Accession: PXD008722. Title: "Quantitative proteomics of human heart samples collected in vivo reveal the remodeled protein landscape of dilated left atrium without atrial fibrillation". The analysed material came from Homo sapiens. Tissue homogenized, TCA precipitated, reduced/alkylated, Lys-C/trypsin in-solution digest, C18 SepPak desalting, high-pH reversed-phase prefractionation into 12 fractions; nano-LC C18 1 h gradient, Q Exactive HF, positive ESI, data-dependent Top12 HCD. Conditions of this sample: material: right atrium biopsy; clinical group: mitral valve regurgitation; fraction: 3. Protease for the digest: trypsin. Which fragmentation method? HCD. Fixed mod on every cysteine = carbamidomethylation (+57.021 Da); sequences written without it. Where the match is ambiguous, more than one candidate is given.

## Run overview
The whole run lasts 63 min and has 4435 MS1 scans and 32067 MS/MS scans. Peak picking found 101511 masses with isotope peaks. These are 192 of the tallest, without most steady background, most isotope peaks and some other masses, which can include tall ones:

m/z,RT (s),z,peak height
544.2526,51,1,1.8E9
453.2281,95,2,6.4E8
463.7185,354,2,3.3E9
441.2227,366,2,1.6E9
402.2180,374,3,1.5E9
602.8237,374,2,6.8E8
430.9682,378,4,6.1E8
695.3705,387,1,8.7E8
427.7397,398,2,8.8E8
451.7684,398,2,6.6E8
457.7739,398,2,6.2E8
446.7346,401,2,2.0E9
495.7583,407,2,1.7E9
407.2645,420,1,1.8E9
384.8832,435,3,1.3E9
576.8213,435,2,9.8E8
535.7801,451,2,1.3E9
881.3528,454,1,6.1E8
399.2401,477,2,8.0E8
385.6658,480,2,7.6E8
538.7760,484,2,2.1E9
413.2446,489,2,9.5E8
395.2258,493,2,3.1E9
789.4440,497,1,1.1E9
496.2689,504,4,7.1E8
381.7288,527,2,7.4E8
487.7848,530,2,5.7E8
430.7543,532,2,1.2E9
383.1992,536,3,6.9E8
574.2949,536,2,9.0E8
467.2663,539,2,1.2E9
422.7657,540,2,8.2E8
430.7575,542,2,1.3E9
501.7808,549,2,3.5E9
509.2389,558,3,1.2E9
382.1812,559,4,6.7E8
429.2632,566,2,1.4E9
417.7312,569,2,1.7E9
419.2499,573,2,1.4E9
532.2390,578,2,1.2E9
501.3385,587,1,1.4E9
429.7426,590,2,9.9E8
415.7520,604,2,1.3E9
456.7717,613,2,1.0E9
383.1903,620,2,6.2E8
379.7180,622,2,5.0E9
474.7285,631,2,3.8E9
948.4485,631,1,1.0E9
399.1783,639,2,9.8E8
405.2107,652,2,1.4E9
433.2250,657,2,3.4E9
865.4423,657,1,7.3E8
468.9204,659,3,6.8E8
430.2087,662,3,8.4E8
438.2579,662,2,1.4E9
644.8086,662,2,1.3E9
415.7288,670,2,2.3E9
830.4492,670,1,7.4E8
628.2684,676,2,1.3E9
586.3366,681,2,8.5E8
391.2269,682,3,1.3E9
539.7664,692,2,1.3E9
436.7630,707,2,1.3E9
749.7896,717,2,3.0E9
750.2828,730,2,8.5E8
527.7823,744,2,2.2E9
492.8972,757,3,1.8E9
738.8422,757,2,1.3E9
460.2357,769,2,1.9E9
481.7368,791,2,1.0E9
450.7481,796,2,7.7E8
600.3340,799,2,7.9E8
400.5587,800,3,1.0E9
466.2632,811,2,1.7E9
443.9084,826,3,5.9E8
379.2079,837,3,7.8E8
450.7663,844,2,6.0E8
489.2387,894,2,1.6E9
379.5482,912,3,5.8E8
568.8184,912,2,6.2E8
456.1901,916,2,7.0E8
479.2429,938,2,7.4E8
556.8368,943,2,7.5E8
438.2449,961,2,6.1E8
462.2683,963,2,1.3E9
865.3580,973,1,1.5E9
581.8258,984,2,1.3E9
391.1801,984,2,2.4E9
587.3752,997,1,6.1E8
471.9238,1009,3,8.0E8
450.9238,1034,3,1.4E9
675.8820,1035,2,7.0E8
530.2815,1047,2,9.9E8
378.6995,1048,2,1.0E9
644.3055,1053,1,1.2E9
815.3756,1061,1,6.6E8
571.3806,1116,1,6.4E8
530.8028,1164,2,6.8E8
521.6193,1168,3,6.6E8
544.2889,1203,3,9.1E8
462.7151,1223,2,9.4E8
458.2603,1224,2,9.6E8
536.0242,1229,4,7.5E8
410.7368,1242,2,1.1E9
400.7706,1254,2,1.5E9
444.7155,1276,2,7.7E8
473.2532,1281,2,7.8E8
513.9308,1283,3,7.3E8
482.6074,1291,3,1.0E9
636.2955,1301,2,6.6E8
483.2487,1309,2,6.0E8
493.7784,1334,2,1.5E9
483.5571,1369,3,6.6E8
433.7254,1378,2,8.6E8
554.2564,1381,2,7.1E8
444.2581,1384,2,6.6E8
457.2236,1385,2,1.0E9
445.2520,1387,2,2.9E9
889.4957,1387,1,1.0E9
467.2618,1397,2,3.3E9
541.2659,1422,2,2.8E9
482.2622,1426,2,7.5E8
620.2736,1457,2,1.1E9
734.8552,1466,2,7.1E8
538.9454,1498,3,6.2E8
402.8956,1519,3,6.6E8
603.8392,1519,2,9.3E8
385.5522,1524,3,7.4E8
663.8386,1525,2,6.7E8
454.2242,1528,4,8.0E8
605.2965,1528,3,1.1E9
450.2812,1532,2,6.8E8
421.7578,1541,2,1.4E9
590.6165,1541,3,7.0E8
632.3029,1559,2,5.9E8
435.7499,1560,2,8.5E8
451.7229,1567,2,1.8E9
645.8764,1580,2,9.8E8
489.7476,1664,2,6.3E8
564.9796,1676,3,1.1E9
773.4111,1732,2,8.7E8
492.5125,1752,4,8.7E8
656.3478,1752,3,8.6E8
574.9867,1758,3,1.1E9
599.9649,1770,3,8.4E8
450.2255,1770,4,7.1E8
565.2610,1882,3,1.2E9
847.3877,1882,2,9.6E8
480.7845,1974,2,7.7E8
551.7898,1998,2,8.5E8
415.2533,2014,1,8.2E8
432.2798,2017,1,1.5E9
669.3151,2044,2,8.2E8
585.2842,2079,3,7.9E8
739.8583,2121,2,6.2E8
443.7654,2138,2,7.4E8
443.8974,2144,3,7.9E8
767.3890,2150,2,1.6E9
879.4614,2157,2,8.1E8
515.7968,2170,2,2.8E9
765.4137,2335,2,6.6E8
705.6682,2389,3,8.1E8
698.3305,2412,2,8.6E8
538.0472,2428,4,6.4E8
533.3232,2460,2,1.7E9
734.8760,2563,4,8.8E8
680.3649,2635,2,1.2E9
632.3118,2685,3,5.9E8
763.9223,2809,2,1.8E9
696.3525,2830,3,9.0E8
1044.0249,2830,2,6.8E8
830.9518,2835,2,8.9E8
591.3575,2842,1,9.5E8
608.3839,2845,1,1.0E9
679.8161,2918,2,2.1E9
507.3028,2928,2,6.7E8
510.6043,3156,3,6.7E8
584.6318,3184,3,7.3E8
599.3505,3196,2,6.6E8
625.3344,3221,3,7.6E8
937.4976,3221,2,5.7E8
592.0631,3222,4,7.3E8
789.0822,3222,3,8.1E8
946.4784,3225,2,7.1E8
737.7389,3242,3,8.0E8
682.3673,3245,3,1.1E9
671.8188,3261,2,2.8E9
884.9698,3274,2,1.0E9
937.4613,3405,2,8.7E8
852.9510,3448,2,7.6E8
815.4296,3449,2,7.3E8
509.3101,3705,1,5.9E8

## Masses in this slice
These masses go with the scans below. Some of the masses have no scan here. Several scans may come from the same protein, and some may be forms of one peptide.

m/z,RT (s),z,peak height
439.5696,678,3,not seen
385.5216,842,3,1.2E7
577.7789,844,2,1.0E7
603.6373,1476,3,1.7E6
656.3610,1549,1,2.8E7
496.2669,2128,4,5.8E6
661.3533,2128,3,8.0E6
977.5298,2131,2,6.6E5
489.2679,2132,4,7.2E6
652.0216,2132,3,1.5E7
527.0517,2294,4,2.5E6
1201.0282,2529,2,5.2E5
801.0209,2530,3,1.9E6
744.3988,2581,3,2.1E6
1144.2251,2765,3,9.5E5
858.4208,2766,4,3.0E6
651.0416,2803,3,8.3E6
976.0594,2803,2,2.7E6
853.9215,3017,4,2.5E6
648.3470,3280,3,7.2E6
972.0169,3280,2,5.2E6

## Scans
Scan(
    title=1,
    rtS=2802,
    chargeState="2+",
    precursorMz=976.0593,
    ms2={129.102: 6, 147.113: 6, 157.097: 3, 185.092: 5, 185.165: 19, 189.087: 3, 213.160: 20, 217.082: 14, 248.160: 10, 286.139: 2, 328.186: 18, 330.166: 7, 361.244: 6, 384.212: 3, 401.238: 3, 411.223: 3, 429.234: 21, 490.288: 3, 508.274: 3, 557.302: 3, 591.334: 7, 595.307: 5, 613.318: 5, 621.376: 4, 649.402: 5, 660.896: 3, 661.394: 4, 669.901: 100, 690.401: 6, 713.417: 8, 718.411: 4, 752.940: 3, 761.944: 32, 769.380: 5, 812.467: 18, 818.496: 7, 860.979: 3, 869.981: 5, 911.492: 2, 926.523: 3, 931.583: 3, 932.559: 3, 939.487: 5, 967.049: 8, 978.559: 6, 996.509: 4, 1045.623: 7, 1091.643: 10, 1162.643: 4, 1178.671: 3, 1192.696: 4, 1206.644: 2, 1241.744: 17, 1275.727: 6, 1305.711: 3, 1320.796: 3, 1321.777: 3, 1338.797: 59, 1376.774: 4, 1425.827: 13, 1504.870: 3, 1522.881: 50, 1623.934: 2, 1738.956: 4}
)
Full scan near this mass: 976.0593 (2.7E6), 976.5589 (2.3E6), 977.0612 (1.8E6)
Peaks accounted for: 147.113 -> y1 +K | 248.160 -> y2 +T | 361.244 -> y3 +I | 490.288 -> y4 +E | 591.334 -> y5 +T | 690.401 -> y6 +V | 818.496 -> y7 +K | 931.583 -> y8 +L | 1045.623 -> y9 +N | 1241.744 -> y11 +PV | 621.376 -> y11(2+) | 1338.797 -> y12 +P | 669.901 -> y12(2+) | 1425.827 -> y13 +S | 713.417 -> y13(2+) | 1522.881 -> y14 +P | 761.944 -> y14(2+) | 1623.934 -> y15 +T | 812.467 -> y15(2+) | 1738.956 -> y16 +D | 869.981 -> y16(2+) | 926.523 -> y17(2+) +L | 213.160 -> b2 +VL | 328.186 -> b3 +D | 429.234 -> b4 +T | 613.318 -> b6 +PS | 129.102 -> y1-H2O | 1320.796 -> y12-H2O | 1321.777 -> y12-NH3 | 660.896 -> y12-H2O(2+) | 661.394 -> y12-NH3(2+) | 1504.870 -> y14-H2O | 752.940 -> y14-H2O(2+) | 860.979 -> y16-H2O(2+) | 411.223 -> b4-H2O | 508.274 -> b5-H2O | 595.307 -> b6-H2O | 185.165 -> a2 | 401.238 -> a4 | 967.049 -> prec-H2O(2+) | 157.097 -> PS-CO internal | 185.092 -> PS internal | 189.087 -> DT-CO internal | 217.082 -> DT internal | 286.139 -> TPS internal | 330.166 -> LDT internal | 649.402 -> PPVNLK internal
ID: VLDTPSPPVNLKVTEITK (0.99)
From: Titin (TTN, Q8WZ42)

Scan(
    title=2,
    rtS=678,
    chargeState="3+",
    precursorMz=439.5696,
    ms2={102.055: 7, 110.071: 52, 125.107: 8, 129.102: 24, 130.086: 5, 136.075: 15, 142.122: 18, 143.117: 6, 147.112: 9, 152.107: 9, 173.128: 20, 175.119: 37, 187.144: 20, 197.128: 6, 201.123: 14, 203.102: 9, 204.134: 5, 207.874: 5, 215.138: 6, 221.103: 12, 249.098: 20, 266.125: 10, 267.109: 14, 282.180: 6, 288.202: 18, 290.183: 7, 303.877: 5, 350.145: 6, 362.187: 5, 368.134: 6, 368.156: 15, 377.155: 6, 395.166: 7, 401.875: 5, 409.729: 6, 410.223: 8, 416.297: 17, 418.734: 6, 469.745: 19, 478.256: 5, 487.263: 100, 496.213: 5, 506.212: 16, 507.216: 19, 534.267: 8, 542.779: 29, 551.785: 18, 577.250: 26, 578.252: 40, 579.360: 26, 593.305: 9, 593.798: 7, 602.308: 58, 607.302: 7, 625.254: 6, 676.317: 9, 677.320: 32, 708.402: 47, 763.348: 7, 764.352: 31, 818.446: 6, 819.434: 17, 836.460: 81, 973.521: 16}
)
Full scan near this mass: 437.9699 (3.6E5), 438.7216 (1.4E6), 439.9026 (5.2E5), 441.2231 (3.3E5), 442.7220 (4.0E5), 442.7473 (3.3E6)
Peaks accounted for: 175.119 -> y1 +R | 288.202 -> y2 +I | 416.297 -> y3 +K | 579.360 -> y4 +Y | 290.183 -> y4(2+) | 708.402 -> y5 +E | 836.460 -> y6 +Q | 418.734 -> y6(2+) | 973.521 -> y7 +H | 487.263 -> y7(2+) | 551.785 -> y8(2+) +E | 602.308 -> y9(2+) +T | 401.875 -> y9(3+) | 215.138 -> b2 +LT | 818.446 -> y6-H2O | 819.434 -> y6-NH3 | 409.729 -> y6-H2O(2+) | 410.223 -> y6-NH3(2+) | 478.256 -> y7-H2O(2+) | 542.779 -> y8-H2O(2+) | 593.305 -> y9-H2O(2+) | 593.798 -> y9-NH3(2+) | 197.128 -> b2-H2O | 187.144 -> a2 | 249.098 -> EH-H2O internal | 266.125 -> HQ internal | 267.109 -> EH internal | 350.145 -> TEH-H2O internal | 368.156 -> TEH internal | 377.155 -> EHQ-H2O internal | 395.166 -> EHQ internal | 496.213 -> TEHQ internal | 102.055 -> E immonium | 110.071 -> H immonium | 136.075 -> Y immonium
ID: LTEHQEYKIR (0.99)
From: Titin (TTN, Q8WZ42)

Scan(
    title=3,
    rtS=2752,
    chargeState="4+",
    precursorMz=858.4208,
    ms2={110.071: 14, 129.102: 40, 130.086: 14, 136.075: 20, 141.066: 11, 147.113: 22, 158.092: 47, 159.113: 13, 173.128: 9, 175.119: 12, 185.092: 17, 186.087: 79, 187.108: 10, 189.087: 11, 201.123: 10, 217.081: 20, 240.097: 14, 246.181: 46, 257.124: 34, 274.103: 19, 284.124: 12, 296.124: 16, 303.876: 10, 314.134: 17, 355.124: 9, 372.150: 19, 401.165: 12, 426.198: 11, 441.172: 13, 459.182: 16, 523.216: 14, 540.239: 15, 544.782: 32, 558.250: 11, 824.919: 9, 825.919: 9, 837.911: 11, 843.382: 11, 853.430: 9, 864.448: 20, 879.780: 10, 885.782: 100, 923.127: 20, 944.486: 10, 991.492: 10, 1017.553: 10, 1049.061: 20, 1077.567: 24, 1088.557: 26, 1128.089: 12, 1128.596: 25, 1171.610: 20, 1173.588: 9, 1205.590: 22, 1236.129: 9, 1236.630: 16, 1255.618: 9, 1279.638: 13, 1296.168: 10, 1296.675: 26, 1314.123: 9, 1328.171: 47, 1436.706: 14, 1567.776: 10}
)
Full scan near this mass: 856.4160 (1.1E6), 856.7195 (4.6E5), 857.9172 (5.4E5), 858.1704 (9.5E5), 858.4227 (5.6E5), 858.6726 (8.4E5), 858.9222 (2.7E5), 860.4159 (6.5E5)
Peaks accounted for: 147.113 -> y1 +K | 246.181 -> y2 +V | 1088.557 -> y9 | 544.782 -> y9(2+) | 837.911 -> y14(2+) | 1049.061 -> y18(2+) | 1077.567 -> y19(2+) +G | 1128.089 -> y20(2+) +T | 1171.610 -> y21(2+) +S | 1236.129 -> y22(2+) +E | 1279.638 -> y23(2+) +S | 853.430 -> y23(3+) | 1328.171 -> y24(2+) +P | 885.782 -> y24(3+) | 186.087 -> b2 +NA | 257.124 -> b3 +A | 372.150 -> b4 +D | 459.182 -> b5 +S | 558.250 -> b6 +V | 129.102 -> y1-H2O | 130.086 -> y1-NH3 | 1296.168 -> y24-CH4SO(2+) | 240.097 -> b3-NH3 | 355.124 -> b4-NH3 | 441.172 -> b5-H2O | 540.239 -> b6-H2O | 158.092 -> a2 | 159.113 -> SV-CO internal | 185.092 -> PS internal | 187.108 -> SV internal | 189.087 -> ST internal | 217.081 -> SE internal | 274.103 -> ADS internal | 296.124 -> SEP-H2O internal | 314.134 -> SEP internal | 401.165 -> SEPS internal | 1128.596 -> y20(2+) isotope | 1236.630 -> y22(2+) isotope | 1296.675 -> y24-CH4SO(2+) isotope
ID: NAADSVSEPSESTGPIIVKDDVEPPRVM(ox)MDVK via the M+2 peak (0.55); NAADSVSEPSESTGPIIVKDDVEPPRVMM(ox)DVK via the M+2 peak (0.40)
The site of the modification is ambiguous.
From: Titin (TTN, Q8WZ42)

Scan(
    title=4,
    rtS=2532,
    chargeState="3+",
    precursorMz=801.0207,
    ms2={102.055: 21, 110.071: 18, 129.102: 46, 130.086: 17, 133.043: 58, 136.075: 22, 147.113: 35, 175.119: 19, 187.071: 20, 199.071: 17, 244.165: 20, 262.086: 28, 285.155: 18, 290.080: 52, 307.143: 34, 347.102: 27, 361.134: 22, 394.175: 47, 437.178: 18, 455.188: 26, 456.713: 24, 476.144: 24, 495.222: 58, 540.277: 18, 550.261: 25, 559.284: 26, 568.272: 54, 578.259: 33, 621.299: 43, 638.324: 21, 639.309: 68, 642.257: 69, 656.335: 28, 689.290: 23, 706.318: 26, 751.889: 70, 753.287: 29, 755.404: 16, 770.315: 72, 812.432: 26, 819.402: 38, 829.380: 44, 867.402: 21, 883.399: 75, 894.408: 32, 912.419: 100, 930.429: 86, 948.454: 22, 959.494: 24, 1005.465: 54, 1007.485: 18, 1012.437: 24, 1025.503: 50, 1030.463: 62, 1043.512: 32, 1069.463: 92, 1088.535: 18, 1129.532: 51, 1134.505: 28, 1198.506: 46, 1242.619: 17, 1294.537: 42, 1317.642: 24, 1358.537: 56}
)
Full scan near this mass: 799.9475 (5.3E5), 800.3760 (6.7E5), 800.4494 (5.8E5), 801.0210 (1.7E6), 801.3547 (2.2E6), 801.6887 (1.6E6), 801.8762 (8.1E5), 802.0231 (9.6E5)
Peaks accounted for: 147.113 -> y1 +K | 307.143 -> y2 +C | 394.175 -> y3 +S | 495.222 -> y4 +T | 642.257 -> y5 +M(ox) | 770.315 -> y6 +Q | 883.399 -> y7 +L | 1012.437 -> y8 +E | 1069.463 -> y9 +G | 1198.506 -> y10 +E | 1358.537 -> y11 +C | 455.188 -> b4 | 568.272 -> b5 +L | 639.309 -> b6 +A | 829.380 -> b7 +W(kyn) | 930.429 -> b8 +T | 1043.512 -> b9 +I | 129.102 -> y1-H2O | 130.086 -> y1-NH3 | 578.259 -> y5-CH4SO | 706.318 -> y6-CH4SO | 753.287 -> y6-NH3 | 819.402 -> y7-CH4SO | 1005.465 -> y9-CH4SO | 1134.505 -> y10-CH4SO | 1294.537 -> y11-CH4SO | 437.178 -> b4-H2O | 550.261 -> b5-H2O | 621.299 -> b6-H2O | 912.419 -> b8-H2O | 456.713 -> b8-H2O(2+) | 1025.503 -> b9-H2O | 102.055 -> a1 | 540.277 -> a5 | 187.071 -> EG internal | 262.086 -> CE-CO internal | 290.080 -> CE internal | 347.102 -> CEG internal | 476.144 -> CEGE internal | 110.071 -> H immonium | 133.043 -> C(cam) immonium
ID: ETSHLAW(kyn)TICEGELQM(ox)TSCK (0.90)
From: Titin (TTN, Q8WZ42)

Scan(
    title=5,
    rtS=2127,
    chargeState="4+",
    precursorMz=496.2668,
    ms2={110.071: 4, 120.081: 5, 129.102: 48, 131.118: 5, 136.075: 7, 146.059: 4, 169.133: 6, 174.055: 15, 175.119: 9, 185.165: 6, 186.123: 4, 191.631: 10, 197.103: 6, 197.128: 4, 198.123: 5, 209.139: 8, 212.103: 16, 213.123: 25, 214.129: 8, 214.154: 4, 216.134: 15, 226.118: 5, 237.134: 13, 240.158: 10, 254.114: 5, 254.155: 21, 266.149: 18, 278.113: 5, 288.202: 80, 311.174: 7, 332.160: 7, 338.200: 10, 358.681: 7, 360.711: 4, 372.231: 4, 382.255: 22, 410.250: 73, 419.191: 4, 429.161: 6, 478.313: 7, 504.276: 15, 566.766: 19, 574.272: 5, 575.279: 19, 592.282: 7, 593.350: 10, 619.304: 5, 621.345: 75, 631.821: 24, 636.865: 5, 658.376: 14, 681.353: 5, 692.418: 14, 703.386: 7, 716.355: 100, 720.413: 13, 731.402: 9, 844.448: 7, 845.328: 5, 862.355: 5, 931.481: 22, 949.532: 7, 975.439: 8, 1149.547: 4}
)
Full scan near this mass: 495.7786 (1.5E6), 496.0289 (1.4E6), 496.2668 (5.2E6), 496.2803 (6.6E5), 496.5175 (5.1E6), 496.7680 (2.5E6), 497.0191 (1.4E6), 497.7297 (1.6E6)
Peaks accounted for: 175.119 -> y1 +R | 288.202 -> y2 +L | 504.276 -> y4 +TD | 619.304 -> y5 +D | 716.355 -> y6 +P | 358.681 -> y6(2+) | 844.448 -> y7 +K | 931.481 -> y8 +S | 1149.547 -> y9 +W(diox) | 575.279 -> y9(2+) | 631.821 -> y10(2+) +L | 681.353 -> y11(2+) +V | 214.129 -> b2 +GR | 410.250 -> b4 +PV | 254.155 -> b5(2+) +P | 621.345 -> b6 +N | 311.174 -> b6(2+) | 720.413 -> b7 +V | 360.711 -> b7(2+) | 566.766 -> y9-NH3(2+) | 197.103 -> b2-NH3 | 703.386 -> b7-NH3 | 382.255 -> a4 | 593.350 -> a6 | 692.418 -> a7 | 169.133 -> PV-CO internal | 197.128 -> PV internal | 198.123 -> SK-H2O internal | 212.103 -> PN internal | 216.134 -> SK internal | 332.160 -> LW(diox) internal | 419.191 -> LW(diox)S internal | 429.161 -> PDTD internal
ID: GRPVPNVLW(diox)SKPDTDLR (0.90)
From: Titin (TTN, Q8WZ42)

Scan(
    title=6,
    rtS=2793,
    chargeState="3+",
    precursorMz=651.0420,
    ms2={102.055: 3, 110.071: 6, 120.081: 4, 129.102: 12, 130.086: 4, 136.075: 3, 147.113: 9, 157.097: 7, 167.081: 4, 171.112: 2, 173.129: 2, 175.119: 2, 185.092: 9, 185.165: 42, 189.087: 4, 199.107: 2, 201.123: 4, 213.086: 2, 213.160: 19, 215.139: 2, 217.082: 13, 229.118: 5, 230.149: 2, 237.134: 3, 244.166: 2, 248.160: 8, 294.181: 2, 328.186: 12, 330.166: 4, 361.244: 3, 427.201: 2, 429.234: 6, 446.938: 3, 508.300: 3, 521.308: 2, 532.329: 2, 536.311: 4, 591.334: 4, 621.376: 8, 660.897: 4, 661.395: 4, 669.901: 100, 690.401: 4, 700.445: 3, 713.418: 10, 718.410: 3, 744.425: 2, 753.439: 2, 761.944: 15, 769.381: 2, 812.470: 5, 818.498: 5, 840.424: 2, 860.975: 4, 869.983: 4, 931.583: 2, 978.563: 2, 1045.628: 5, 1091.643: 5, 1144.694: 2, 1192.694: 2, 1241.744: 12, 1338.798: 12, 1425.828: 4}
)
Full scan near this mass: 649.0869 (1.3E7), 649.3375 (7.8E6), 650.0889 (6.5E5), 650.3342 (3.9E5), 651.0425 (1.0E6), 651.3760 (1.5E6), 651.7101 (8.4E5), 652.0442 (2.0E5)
The same neutral mass as scan 1, at another charge and at about the same time. Shared peaks include that scan's y11(2+), y12, y12(2+), y13, y13(2+), y14(2+), y15(2+) and y16(2+).
Peaks accounted for: 147.113 -> y1 +K | 248.160 -> y2 +T | 361.244 -> y3 +I | 591.334 -> y5 +TE | 690.401 -> y6 +V | 818.498 -> y7 +K | 931.583 -> y8 +L | 1045.628 -> y9 +N | 1144.694 -> y10 +V | 1241.744 -> y11 +P | 621.376 -> y11(2+) | 1338.798 -> y12 +P | 669.901 -> y12(2+) | 1425.828 -> y13 +S | 713.418 -> y13(2+) | 761.944 -> y14(2+) +P | 812.470 -> y15(2+) +T | 869.983 -> y16(2+) +D | 213.160 -> b2 +VL | 328.186 -> b3 +D | 429.234 -> b4 +T | 129.102 -> y1-H2O | 130.086 -> y1-NH3 | 230.149 -> y2-H2O | 237.134 -> y4-NH3(2+) | 660.897 -> y12-H2O(2+) | 661.395 -> y12-NH3(2+) | 753.439 -> y14-NH3(2+) | 860.975 -> y16-H2O(2+) | 185.165 -> a2 | 157.097 -> PS-CO internal | 167.081 -> PS-H2O internal | 171.112 -> TP-CO internal | 173.129 -> VT-CO internal | 185.092 -> PS internal | 189.087 -> DT-CO internal | 199.107 -> TP internal | 201.123 -> VT internal | 215.139 -> IT internal | 217.082 -> DT internal | 229.118 -> LD internal | 294.181 -> PPV internal | 330.166 -> LDT internal | 521.308 -> PPVNL internal | 102.055 -> E immonium
ID: VLDTPSPPVNLKVTEITK (0.99)
From: Titin (TTN, Q8WZ42)

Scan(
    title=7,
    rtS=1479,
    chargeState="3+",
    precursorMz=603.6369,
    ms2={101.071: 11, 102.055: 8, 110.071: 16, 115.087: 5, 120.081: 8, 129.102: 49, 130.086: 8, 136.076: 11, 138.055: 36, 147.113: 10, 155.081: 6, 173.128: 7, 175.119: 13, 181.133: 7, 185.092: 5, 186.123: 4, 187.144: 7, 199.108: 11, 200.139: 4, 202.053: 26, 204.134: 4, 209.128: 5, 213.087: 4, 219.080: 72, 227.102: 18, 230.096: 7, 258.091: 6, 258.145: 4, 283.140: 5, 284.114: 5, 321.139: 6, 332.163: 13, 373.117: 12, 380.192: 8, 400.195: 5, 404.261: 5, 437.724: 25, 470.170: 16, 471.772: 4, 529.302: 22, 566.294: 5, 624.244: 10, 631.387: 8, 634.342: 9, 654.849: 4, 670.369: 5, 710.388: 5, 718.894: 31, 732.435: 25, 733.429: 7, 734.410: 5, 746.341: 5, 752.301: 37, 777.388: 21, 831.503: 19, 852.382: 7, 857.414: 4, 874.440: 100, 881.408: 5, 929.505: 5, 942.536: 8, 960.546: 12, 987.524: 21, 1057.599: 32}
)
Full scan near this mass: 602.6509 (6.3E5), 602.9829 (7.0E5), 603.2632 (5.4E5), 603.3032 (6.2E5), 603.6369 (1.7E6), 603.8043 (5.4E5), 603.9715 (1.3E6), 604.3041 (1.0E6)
Peaks accounted for: 147.113 -> y1 +K | 404.261 -> y3 +TR | 631.387 -> y5 +NI | 732.435 -> y6 +T | 831.503 -> y7 +V | 960.546 -> y8 +E | 1057.599 -> y9 +P | 529.302 -> y9(2+) | 670.369 -> y12(2+) +PGQ | 718.894 -> y13(2+) +P | 258.091 -> b2 +PC | 373.117 -> b3 +D | 470.170 -> b4 +P | 624.244 -> b6 +PG | 752.301 -> b7 +Q | 129.102 -> y1-H2O | 130.086 -> y1-NH3 | 942.536 -> y8-H2O | 471.772 -> y8-H2O(2+) | 710.388 -> y13-NH3(2+) | 230.096 -> a2 | 283.140 -> PGQ internal | 380.192 -> PPGQ internal | 101.071 -> Q immonium | 102.055 -> E immonium
ID: PCDPPGQPEVTNITRK (0.99)
From: Titin (TTN, Q8WZ42)

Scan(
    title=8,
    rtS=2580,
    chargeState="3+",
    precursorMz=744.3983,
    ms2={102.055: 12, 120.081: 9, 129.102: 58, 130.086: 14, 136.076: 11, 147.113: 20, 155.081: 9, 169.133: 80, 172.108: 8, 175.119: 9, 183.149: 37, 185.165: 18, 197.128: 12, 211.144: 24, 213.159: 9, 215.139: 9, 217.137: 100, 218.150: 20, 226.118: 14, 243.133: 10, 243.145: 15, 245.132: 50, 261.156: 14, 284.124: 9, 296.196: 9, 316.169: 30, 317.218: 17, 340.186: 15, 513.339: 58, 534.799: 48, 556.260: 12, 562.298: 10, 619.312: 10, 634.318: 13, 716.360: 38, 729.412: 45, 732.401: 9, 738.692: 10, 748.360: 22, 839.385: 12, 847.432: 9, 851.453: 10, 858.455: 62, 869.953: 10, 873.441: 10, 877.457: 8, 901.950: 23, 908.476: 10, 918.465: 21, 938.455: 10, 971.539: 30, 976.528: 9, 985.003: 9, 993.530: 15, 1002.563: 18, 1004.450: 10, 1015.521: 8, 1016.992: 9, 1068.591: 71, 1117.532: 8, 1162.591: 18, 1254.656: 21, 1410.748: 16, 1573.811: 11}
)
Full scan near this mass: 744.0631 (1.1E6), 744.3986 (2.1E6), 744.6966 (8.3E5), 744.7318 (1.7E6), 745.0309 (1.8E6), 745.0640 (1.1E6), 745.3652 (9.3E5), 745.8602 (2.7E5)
Peaks accounted for: 147.113 -> y1 +K | 218.150 -> y2 +A | 317.218 -> y3 +V | 513.339 -> y5 +PV | 729.412 -> y7 +SE | 858.455 -> y8 +E | 971.539 -> y9 +L | 1068.591 -> y10 +P | 534.799 -> y10(2+) | 1254.656 -> y12 +GE | 1410.748 -> y14 +GV | 1573.811 -> y15 +Y | 851.453 -> y16(2+) +K | 908.476 -> y17(2+) +N | 993.530 -> y19(2+) +AV | 245.132 -> b2 +IM | 316.169 -> b3 +A | 877.457 -> b8 | 976.528 -> b9 +V | 1162.591 -> b11 +GE | 129.102 -> y1-H2O | 130.086 -> y1-NH3 | 619.312 -> y12-NH3(2+) | 217.137 -> a2 | 169.133 -> PV-CO internal | 183.149 -> PL-CO internal | 197.128 -> PV internal | 211.144 -> PL internal | 215.139 -> LE-CO internal | 243.133 -> LE internal | 243.145 -> NK internal | 284.124 -> GEP internal | 296.196 -> PVV internal | 340.186 -> EPL internal | 556.260 -> PLESE internal | 102.055 -> E immonium | 136.076 -> Y immonium
ID: IMAVNKYGVGEPLESEPVVAK via the M+1 peak (0.99)
From: Titin (TTN, Q8WZ42)

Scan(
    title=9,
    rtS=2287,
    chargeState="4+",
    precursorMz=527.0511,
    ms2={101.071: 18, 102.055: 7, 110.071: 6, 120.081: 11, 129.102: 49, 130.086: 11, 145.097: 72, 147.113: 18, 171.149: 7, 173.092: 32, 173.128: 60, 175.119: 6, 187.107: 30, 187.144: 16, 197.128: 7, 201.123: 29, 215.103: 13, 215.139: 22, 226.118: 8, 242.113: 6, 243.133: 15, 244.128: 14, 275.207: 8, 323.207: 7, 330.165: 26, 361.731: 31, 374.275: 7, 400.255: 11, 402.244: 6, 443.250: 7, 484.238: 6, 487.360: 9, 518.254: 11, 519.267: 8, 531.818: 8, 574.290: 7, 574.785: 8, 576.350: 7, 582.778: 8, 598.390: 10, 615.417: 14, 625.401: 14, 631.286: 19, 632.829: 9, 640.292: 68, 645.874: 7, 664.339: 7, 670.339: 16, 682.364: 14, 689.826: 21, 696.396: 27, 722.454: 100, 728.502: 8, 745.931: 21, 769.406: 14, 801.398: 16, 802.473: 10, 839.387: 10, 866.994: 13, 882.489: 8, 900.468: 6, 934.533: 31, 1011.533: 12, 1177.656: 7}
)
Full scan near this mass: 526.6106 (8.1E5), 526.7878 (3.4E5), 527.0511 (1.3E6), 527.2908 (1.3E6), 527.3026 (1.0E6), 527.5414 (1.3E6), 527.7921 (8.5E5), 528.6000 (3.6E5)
Peaks accounted for: 147.113 -> y1 +K | 400.255 -> y4 +GPV | 625.401 -> y6 +PK | 722.454 -> y7 +P | 361.731 -> y7(2+) | 934.533 -> y9 +PD | 531.818 -> y10(2+) +K | 1177.656 -> y11 +D | 645.874 -> y12(2+) +L | 696.396 -> y13(2+) +T | 745.931 -> y14(2+) +V | 802.473 -> y15(2+) +I | 866.994 -> y16(2+) +E | 173.092 -> b2 +TA | 129.102 -> y1-H2O | 130.086 -> y1-NH3 | 242.113 -> b3-H2O | 484.238 -> b5-H2O | 145.097 -> a2 | 323.207 -> PPK internal | 330.165 -> SIE internal | 443.250 -> SIEI internal | 576.350 -> PPKGPV internal | 102.055 -> E immonium
ID: TASIEIVTLDKPDPPKGPVK (0.99)
From: Titin (TTN, Q8WZ42)

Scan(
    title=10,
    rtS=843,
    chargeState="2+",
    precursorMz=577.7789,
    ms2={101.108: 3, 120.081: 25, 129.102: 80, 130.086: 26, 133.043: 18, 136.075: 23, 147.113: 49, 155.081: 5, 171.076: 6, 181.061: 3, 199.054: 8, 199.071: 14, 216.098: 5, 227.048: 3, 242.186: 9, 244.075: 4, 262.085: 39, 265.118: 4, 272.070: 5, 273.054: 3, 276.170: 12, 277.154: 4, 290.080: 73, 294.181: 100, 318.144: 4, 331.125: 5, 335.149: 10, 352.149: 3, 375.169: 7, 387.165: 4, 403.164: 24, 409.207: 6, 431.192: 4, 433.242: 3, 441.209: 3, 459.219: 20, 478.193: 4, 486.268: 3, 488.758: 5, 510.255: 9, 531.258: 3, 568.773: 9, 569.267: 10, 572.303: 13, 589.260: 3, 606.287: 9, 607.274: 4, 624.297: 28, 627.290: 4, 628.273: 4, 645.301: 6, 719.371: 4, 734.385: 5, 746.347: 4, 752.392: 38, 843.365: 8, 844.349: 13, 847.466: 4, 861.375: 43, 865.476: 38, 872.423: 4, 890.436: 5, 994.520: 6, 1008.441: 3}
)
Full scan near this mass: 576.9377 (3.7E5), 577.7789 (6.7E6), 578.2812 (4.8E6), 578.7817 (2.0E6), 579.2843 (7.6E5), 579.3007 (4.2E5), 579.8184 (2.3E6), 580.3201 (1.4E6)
Peaks accounted for: 147.113 -> y1 +K | 294.181 -> y2 +F | 409.207 -> y3 +D | 510.255 -> y4 +T | 624.297 -> y5 +N | 752.392 -> y6 +K | 865.476 -> y7 +I | 433.242 -> y7(2+) | 994.520 -> y8 +E | 290.080 -> b2 +CE | 403.164 -> b3 +I | 531.258 -> b4 +K | 645.301 -> b5 +N | 746.347 -> b6 +T | 861.375 -> b7 +D | 431.192 -> b7(2+) | 1008.441 -> b8 +F | 129.102 -> y1-H2O | 130.086 -> y1-NH3 | 276.170 -> y2-H2O | 277.154 -> y2-NH3 | 606.287 -> y5-H2O | 607.274 -> y5-NH3 | 734.385 -> y6-H2O | 847.466 -> y7-H2O | 488.758 -> y8-H2O(2+) | 272.070 -> b2-H2O | 627.290 -> b5-H2O | 628.273 -> b5-NH3 | 843.365 -> b7-H2O | 844.349 -> b7-NH3 | 133.043 -> a1 | 262.085 -> a2 | 375.169 -> a3 | 568.773 -> prec-H2O(2+) | 569.267 -> prec-NH3(2+) | 216.098 -> NT internal | 242.186 -> IK internal | 331.125 -> NTD internal | 459.219 -> KNTD internal | 478.193 -> NTDF internal | 101.108 -> K immonium | 120.081 -> F immonium
ID: CEIKNTDFK (0.99)
From: Titin (TTN, Q8WZ42)

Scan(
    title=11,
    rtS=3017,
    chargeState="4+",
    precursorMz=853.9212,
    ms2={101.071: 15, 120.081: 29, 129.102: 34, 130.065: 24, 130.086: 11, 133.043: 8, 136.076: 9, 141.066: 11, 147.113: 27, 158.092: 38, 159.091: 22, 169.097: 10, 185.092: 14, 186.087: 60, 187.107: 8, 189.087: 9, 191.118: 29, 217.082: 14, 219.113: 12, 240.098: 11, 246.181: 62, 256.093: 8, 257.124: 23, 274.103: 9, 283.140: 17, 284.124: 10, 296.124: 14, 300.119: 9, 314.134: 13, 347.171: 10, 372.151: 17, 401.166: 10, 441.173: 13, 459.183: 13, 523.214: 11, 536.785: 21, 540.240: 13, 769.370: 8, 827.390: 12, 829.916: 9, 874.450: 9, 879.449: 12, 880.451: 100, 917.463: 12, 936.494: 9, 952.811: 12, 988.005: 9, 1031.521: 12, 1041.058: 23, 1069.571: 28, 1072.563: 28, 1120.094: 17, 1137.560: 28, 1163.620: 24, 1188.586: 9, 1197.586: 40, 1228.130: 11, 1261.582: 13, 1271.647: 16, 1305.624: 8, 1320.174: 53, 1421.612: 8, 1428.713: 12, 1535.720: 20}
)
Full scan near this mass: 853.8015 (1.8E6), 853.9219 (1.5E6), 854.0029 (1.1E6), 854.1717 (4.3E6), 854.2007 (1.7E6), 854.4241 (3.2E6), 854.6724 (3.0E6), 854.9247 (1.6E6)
Peaks accounted for: 147.113 -> y1 +K | 246.181 -> y2 +V | 1072.563 -> y9 | 536.785 -> y9(2+) | 829.916 -> y14(2+) | 879.449 -> y15(2+) +V | 1041.058 -> y18(2+) +PII | 1069.571 -> y19(2+) +G | 1120.094 -> y20(2+) +T | 1163.620 -> y21(2+) +S | 1228.130 -> y22(2+) +E | 1271.647 -> y23(2+) +S | 1320.174 -> y24(2+) +P | 880.451 -> y24(3+) | 186.087 -> b2 +NA | 257.124 -> b3 +A | 372.151 -> b4 +D | 459.183 -> b5 +S | 129.102 -> y1-H2O | 130.086 -> y1-NH3 | 240.098 -> b3-NH3 | 441.173 -> b5-H2O | 540.240 -> b6-H2O | 158.092 -> a2 | 169.097 -> SV-H2O internal | 185.092 -> PS internal | 187.107 -> SV internal | 189.087 -> ST internal | 217.082 -> SE internal | 256.093 -> ADS-H2O internal | 274.103 -> ADS internal | 296.124 -> SEP-H2O internal | 314.134 -> SEP internal | 401.166 -> SEPS internal
ID: NAADSVSEPSESTGPIIVKDDVEPPRVMMDVK (0.99)
From: Titin (TTN, Q8WZ42)

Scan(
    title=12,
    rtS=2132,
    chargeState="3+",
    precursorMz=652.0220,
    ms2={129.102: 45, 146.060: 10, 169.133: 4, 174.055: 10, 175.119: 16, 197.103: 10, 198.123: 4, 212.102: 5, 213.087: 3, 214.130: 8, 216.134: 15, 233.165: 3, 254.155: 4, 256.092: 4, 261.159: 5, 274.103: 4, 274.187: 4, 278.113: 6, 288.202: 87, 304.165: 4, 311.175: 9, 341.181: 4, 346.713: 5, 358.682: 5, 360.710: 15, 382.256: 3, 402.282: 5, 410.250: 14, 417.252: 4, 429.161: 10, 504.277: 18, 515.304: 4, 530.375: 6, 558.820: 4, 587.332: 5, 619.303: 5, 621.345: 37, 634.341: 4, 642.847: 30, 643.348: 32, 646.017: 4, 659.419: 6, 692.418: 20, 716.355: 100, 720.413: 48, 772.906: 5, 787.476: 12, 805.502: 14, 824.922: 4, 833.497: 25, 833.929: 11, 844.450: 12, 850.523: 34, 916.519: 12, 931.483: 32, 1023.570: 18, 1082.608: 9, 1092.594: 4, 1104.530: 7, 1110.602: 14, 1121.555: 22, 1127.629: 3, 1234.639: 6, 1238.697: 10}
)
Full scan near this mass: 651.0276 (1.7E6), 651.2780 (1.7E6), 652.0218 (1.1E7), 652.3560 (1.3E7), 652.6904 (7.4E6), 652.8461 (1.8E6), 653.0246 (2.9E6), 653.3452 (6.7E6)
Compared with scan 5, the neutral mass is about 27.99 Da lighter. Recurring here: that scan's y1, y2, y4, y5, y6, y6(2+), y7 and y8. Moved by the same mass: that scan's y9 to 1121.555.
Peaks accounted for: 175.119 -> y1 +R | 288.202 -> y2 +L | 504.277 -> y4 +TD | 619.303 -> y5 +D | 716.355 -> y6 +P | 358.682 -> y6(2+) | 844.450 -> y7 +K | 931.483 -> y8 +S | 1121.555 -> y9 +W(kyn) | 1234.639 -> y10 +L | 772.906 -> y13(2+) +PNV | 214.130 -> b2 +GR | 410.250 -> b4 +PV | 254.155 -> b5(2+) +P | 621.345 -> b6 +N | 311.175 -> b6(2+) | 720.413 -> b7 +V | 360.710 -> b7(2+) | 833.497 -> b8 +L | 417.252 -> b8(2+) | 1023.570 -> b9 +W(kyn) | 1110.602 -> b10 +S | 1238.697 -> b11 +K | 833.929 -> b15(2+) | 1104.530 -> y9-NH3 | 197.103 -> b2-NH3 | 1092.594 -> b10-H2O | 824.922 -> b15-H2O(2+) | 382.256 -> a4 | 692.418 -> a7 | 805.502 -> a8 | 1082.608 -> a10 | 646.017 -> prec-H2O(3+) | 198.123 -> SK-H2O internal | 212.102 -> PN internal | 213.087 -> PD internal | 216.134 -> SK internal | 278.113 -> W(kyn)S internal | 304.165 -> LW(kyn) internal | 341.181 -> KPD internal | 429.161 -> PDTD internal
ID: GRPVPNVLW(kyn)SKPDTDLR (0.90)
From: Titin (TTN, Q8WZ42)

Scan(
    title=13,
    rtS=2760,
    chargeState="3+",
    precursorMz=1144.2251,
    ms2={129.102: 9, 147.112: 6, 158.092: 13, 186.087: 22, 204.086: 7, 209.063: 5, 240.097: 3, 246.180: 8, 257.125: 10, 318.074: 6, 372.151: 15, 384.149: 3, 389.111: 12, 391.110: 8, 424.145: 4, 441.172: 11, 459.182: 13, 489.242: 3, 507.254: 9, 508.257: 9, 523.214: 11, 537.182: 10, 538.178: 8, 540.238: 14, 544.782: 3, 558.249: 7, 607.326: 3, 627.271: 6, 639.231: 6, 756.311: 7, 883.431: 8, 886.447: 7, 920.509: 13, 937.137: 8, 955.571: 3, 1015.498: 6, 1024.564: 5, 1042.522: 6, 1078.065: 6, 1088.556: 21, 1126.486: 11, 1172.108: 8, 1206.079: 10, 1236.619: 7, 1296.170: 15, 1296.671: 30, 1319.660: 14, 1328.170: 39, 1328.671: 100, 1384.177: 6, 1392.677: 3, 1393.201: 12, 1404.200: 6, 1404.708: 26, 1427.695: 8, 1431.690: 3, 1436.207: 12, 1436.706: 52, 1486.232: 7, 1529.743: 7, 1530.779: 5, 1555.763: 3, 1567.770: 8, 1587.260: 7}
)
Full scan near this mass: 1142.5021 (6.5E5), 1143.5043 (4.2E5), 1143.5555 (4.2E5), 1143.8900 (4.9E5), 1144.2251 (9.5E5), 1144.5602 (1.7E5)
Peaks accounted for: 147.112 -> y1 +K | 246.180 -> y2 +V | 1088.556 -> y9 | 544.782 -> y9(2+) | 1431.690 -> y12 +DVE | 1328.170 -> y24(2+) | 1392.677 -> y25(2+) +E | 1436.207 -> y26(2+) +S | 186.087 -> b2 +NA | 257.125 -> b3 +A | 372.151 -> b4 +D | 459.182 -> b5 +S | 558.249 -> b6 +V | 129.102 -> y1-H2O | 1024.564 -> y9-CH4SO | 1296.170 -> y24-CH4SO(2+) | 1319.660 -> y24-NH3(2+) | 1384.177 -> y25-NH3(2+) | 1404.200 -> y26-CH4SO(2+) | 1427.695 -> y26-NH3(2+) | 240.097 -> b3-NH3 | 441.172 -> b5-H2O | 540.238 -> b6-H2O | 627.271 -> b7-H2O | 756.311 -> b8-H2O | 158.092 -> a2 | 1296.671 -> y24-CH4SO(2+) isotope | 1328.671 -> y24(2+) isotope | 1404.708 -> y26-CH4SO(2+) isotope | 1436.706 -> y26(2+) isotope
ID: NAADSVSEPSESTGPIIVKDDVEPPRVMM(ox)DVK via the M+2 peak (0.45); NAADSVSEPSESTGPIIVKDDVEPPRVM(ox)MDVK via the M+2 peak (0.40)
The site of the modification is ambiguous.
From: Titin (TTN, Q8WZ42)

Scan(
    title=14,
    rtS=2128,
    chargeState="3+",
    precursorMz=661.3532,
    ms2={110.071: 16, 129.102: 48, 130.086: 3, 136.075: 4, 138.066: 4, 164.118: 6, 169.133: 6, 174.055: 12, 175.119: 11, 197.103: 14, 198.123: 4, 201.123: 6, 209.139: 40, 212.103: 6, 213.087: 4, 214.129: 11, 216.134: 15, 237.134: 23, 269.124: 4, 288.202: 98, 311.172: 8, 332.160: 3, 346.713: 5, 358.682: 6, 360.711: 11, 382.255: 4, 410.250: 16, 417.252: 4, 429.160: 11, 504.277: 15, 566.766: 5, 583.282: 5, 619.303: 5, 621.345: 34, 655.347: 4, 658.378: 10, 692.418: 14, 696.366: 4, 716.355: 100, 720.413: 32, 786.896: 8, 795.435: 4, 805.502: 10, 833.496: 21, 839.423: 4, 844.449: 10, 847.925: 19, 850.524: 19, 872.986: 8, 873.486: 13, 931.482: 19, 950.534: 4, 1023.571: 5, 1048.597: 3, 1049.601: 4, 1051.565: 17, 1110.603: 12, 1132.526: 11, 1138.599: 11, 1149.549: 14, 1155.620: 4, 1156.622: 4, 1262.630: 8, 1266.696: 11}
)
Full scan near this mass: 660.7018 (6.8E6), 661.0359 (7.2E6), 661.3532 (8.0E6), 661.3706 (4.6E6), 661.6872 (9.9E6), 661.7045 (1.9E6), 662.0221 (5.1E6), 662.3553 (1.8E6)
Same neutral mass as scan 5, in a different charge state and at about the same time. The peaks in common include scan 5's y2, y4, y5, y6, y6(2+), y7, y8 and y9.
Peaks accounted for: 175.119 -> y1 +R | 288.202 -> y2 +L | 504.277 -> y4 +TD | 619.303 -> y5 +D | 716.355 -> y6 +P | 358.682 -> y6(2+) | 844.449 -> y7 +K | 931.482 -> y8 +S | 1149.549 -> y9 +W(diox) | 1262.630 -> y10 +L | 786.896 -> y13(2+) +PNV | 214.129 -> b2 +GR | 410.250 -> b4 +PV | 621.345 -> b6 +PN | 311.172 -> b6(2+) | 720.413 -> b7 +V | 360.711 -> b7(2+) | 833.496 -> b8 +L | 417.252 -> b8(2+) | 1051.565 -> b9 +W(diox) | 1138.599 -> b10 +S | 1266.696 -> b11 +K | 847.925 -> b15(2+) | 1132.526 -> y9-NH3 | 566.766 -> y9-NH3(2+) | 197.103 -> b2-NH3 | 382.255 -> a4 | 692.418 -> a7 | 805.502 -> a8 | 1023.571 -> a9 | 1110.603 -> a10 | 655.347 -> prec-H2O(3+) | 198.123 -> SK-H2O internal | 212.103 -> PN internal | 213.087 -> PD internal | 216.134 -> SK internal | 332.160 -> LW(diox) internal | 429.160 -> PDTD internal
ID: GRPVPNVLW(diox)SKPDTDLR (0.90)
From: Titin (TTN, Q8WZ42)

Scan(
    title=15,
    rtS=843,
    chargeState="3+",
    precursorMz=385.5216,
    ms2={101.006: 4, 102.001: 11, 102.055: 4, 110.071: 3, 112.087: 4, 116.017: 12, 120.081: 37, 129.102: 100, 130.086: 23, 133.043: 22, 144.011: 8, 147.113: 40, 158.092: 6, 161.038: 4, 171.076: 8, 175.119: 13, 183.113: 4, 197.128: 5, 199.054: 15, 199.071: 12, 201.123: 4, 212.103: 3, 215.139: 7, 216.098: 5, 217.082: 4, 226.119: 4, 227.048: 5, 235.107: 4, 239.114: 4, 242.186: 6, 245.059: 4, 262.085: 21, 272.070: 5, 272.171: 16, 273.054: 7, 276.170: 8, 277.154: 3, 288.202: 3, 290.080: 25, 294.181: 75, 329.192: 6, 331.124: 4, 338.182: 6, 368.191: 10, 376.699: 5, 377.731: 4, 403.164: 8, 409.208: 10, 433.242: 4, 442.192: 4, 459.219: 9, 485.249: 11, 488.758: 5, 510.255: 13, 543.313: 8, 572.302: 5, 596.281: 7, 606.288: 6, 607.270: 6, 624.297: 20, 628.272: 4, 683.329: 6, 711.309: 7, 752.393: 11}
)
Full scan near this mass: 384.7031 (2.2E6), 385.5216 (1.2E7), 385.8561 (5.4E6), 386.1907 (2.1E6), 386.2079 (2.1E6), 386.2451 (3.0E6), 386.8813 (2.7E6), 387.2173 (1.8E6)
Same neutral mass as scan 10, at another charge and at about the same time. Recurring here: scan 10's b3, y1, y2, y3, y4, y5, y6 and y7(2+).
Peaks accounted for: 147.113 -> y1 +K | 294.181 -> y2 +F | 409.208 -> y3 +D | 510.255 -> y4 +T | 624.297 -> y5 +N | 752.393 -> y6 +K | 376.699 -> y6(2+) | 433.242 -> y7(2+) +I | 290.080 -> b2 +CE | 403.164 -> b3 +I | 129.102 -> y1-H2O | 130.086 -> y1-NH3 | 276.170 -> y2-H2O | 277.154 -> y2-NH3 | 606.288 -> y5-H2O | 607.270 -> y5-NH3 | 368.191 -> y6-NH3(2+) | 488.758 -> y8-H2O(2+) | 272.070 -> b2-H2O | 628.272 -> b5-NH3 | 133.043 -> a1 | 262.085 -> a2 | 199.071 -> TD-H2O internal | 216.098 -> NT internal | 217.082 -> TD internal | 242.186 -> IK internal | 331.124 -> NTD internal | 459.219 -> KNTD internal | 102.055 -> E immonium | 120.081 -> F immonium
ID: CEIKNTDFK (0.99)
From: Titin (TTN, Q8WZ42)

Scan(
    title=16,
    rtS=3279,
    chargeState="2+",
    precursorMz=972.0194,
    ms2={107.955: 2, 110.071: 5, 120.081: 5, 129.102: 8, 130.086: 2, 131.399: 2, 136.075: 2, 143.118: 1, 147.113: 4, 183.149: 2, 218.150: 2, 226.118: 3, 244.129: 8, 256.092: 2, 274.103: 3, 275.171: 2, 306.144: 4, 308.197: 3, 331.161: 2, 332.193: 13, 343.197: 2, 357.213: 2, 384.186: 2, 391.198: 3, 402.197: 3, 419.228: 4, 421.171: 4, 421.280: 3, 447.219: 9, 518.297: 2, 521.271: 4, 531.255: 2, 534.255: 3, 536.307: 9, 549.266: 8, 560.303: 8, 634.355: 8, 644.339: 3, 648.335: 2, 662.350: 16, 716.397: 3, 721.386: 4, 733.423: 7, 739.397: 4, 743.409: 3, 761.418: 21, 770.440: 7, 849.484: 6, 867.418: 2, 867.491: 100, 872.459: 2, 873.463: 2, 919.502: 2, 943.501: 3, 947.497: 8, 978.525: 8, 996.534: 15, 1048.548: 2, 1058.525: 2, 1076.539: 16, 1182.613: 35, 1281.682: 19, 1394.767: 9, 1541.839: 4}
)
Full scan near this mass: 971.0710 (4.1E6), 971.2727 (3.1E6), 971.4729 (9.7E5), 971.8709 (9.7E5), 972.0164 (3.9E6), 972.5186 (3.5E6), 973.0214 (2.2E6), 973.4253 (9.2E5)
Peaks accounted for: 147.113 -> y1 +K | 218.150 -> y2 +A | 275.171 -> y3 +G | 332.193 -> y4 +G | 447.219 -> y5 +D | 560.303 -> y6 +I | 770.440 -> y8 +PI | 867.491 -> y9 +P | 996.534 -> y10 +E | 1182.613 -> y11 +W | 1281.682 -> y12 +V | 1394.767 -> y13 +L | 1541.839 -> y14 +F | 244.129 -> b2 +KD | 331.161 -> b3 +S | 402.197 -> b4 +A | 549.266 -> b5 +F | 662.350 -> b6 +L | 761.418 -> b7 +V | 947.497 -> b8 +W | 1076.539 -> b9 +E | 129.102 -> y1-H2O | 130.086 -> y1-NH3 | 849.484 -> y9-H2O | 978.525 -> y10-H2O | 226.118 -> b2-H2O | 384.186 -> b4-H2O | 531.255 -> b5-H2O | 644.339 -> b6-H2O | 743.409 -> b7-H2O | 1058.525 -> b9-H2O | 521.271 -> a5 | 634.355 -> a6 | 733.423 -> a7 | 919.502 -> a8 | 1048.548 -> a9 | 256.092 -> DSA-H2O internal | 274.103 -> DSA internal | 306.144 -> SAF internal | 308.197 -> PPI internal | 419.228 -> SAFL internal | 421.171 -> DSAF internal | 421.280 -> PPII internal | 536.307 -> PPIID internal | 120.081 -> F immonium
ID: KDSAFLVWEPPIIDGGAK (0.99)
From: Titin (TTN, Q8WZ42)

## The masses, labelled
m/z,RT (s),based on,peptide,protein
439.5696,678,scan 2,LTEHQEYKIR,TTN
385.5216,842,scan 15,CEIKNTDFK,TTN
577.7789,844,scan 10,CEIKNTDFK,TTN
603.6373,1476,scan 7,PCDPPGQPEVTNITRK,TTN
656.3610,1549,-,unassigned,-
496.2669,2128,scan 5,GRPVPNVLW(diox)SKPDTDLR,TTN
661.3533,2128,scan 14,GRPVPNVLW(diox)SKPDTDLR,TTN
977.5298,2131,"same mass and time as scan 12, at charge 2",GRPVPNVLW(kyn)SKPDTDLR,TTN
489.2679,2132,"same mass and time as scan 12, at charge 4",GRPVPNVLW(kyn)SKPDTDLR,TTN
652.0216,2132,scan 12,GRPVPNVLW(kyn)SKPDTDLR,TTN
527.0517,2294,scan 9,TASIEIVTLDKPDPPKGPVK,TTN
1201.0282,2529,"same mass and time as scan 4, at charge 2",ETSHLAW(kyn)TICEGELQM(ox)TSCK,TTN
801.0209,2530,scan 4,ETSHLAW(kyn)TICEGELQM(ox)TSCK,TTN
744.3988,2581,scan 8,IMAVNKYGVGEPLESEPVVAK via the M+1 peak,TTN
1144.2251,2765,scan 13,NAADSVSEPSESTGPIIVKDDVEPPRVMM(ox)DVK via the M+2 peak (site uncertain),TTN
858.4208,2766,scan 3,NAADSVSEPSESTGPIIVKDDVEPPRVM(ox)MDVK via the M+2 peak (site uncertain),TTN
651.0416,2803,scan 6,VLDTPSPPVNLKVTEITK,TTN
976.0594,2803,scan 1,VLDTPSPPVNLKVTEITK,TTN
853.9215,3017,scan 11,NAADSVSEPSESTGPIIVKDDVEPPRVMMDVK,TTN
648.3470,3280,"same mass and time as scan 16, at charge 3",KDSAFLVWEPPIIDGGAK,TTN
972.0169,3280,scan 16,KDSAFLVWEPPIIDGGAK,TTN

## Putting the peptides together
- Scans 1, 2, 3, 4, 5, 6, 7, 8, 9, 10, 11, 12, 13, 14, 15 and 16: 10 peptides of Titin (TTN, Q8WZ42). These scans cover residues 23638-23658, 23957-23974, 24239-24258, 24599-24607, 24912-24921, 25056-25073, 26611-26626, 26690-26721, 26851-26870 and 27139-27155 of its 34350 residues.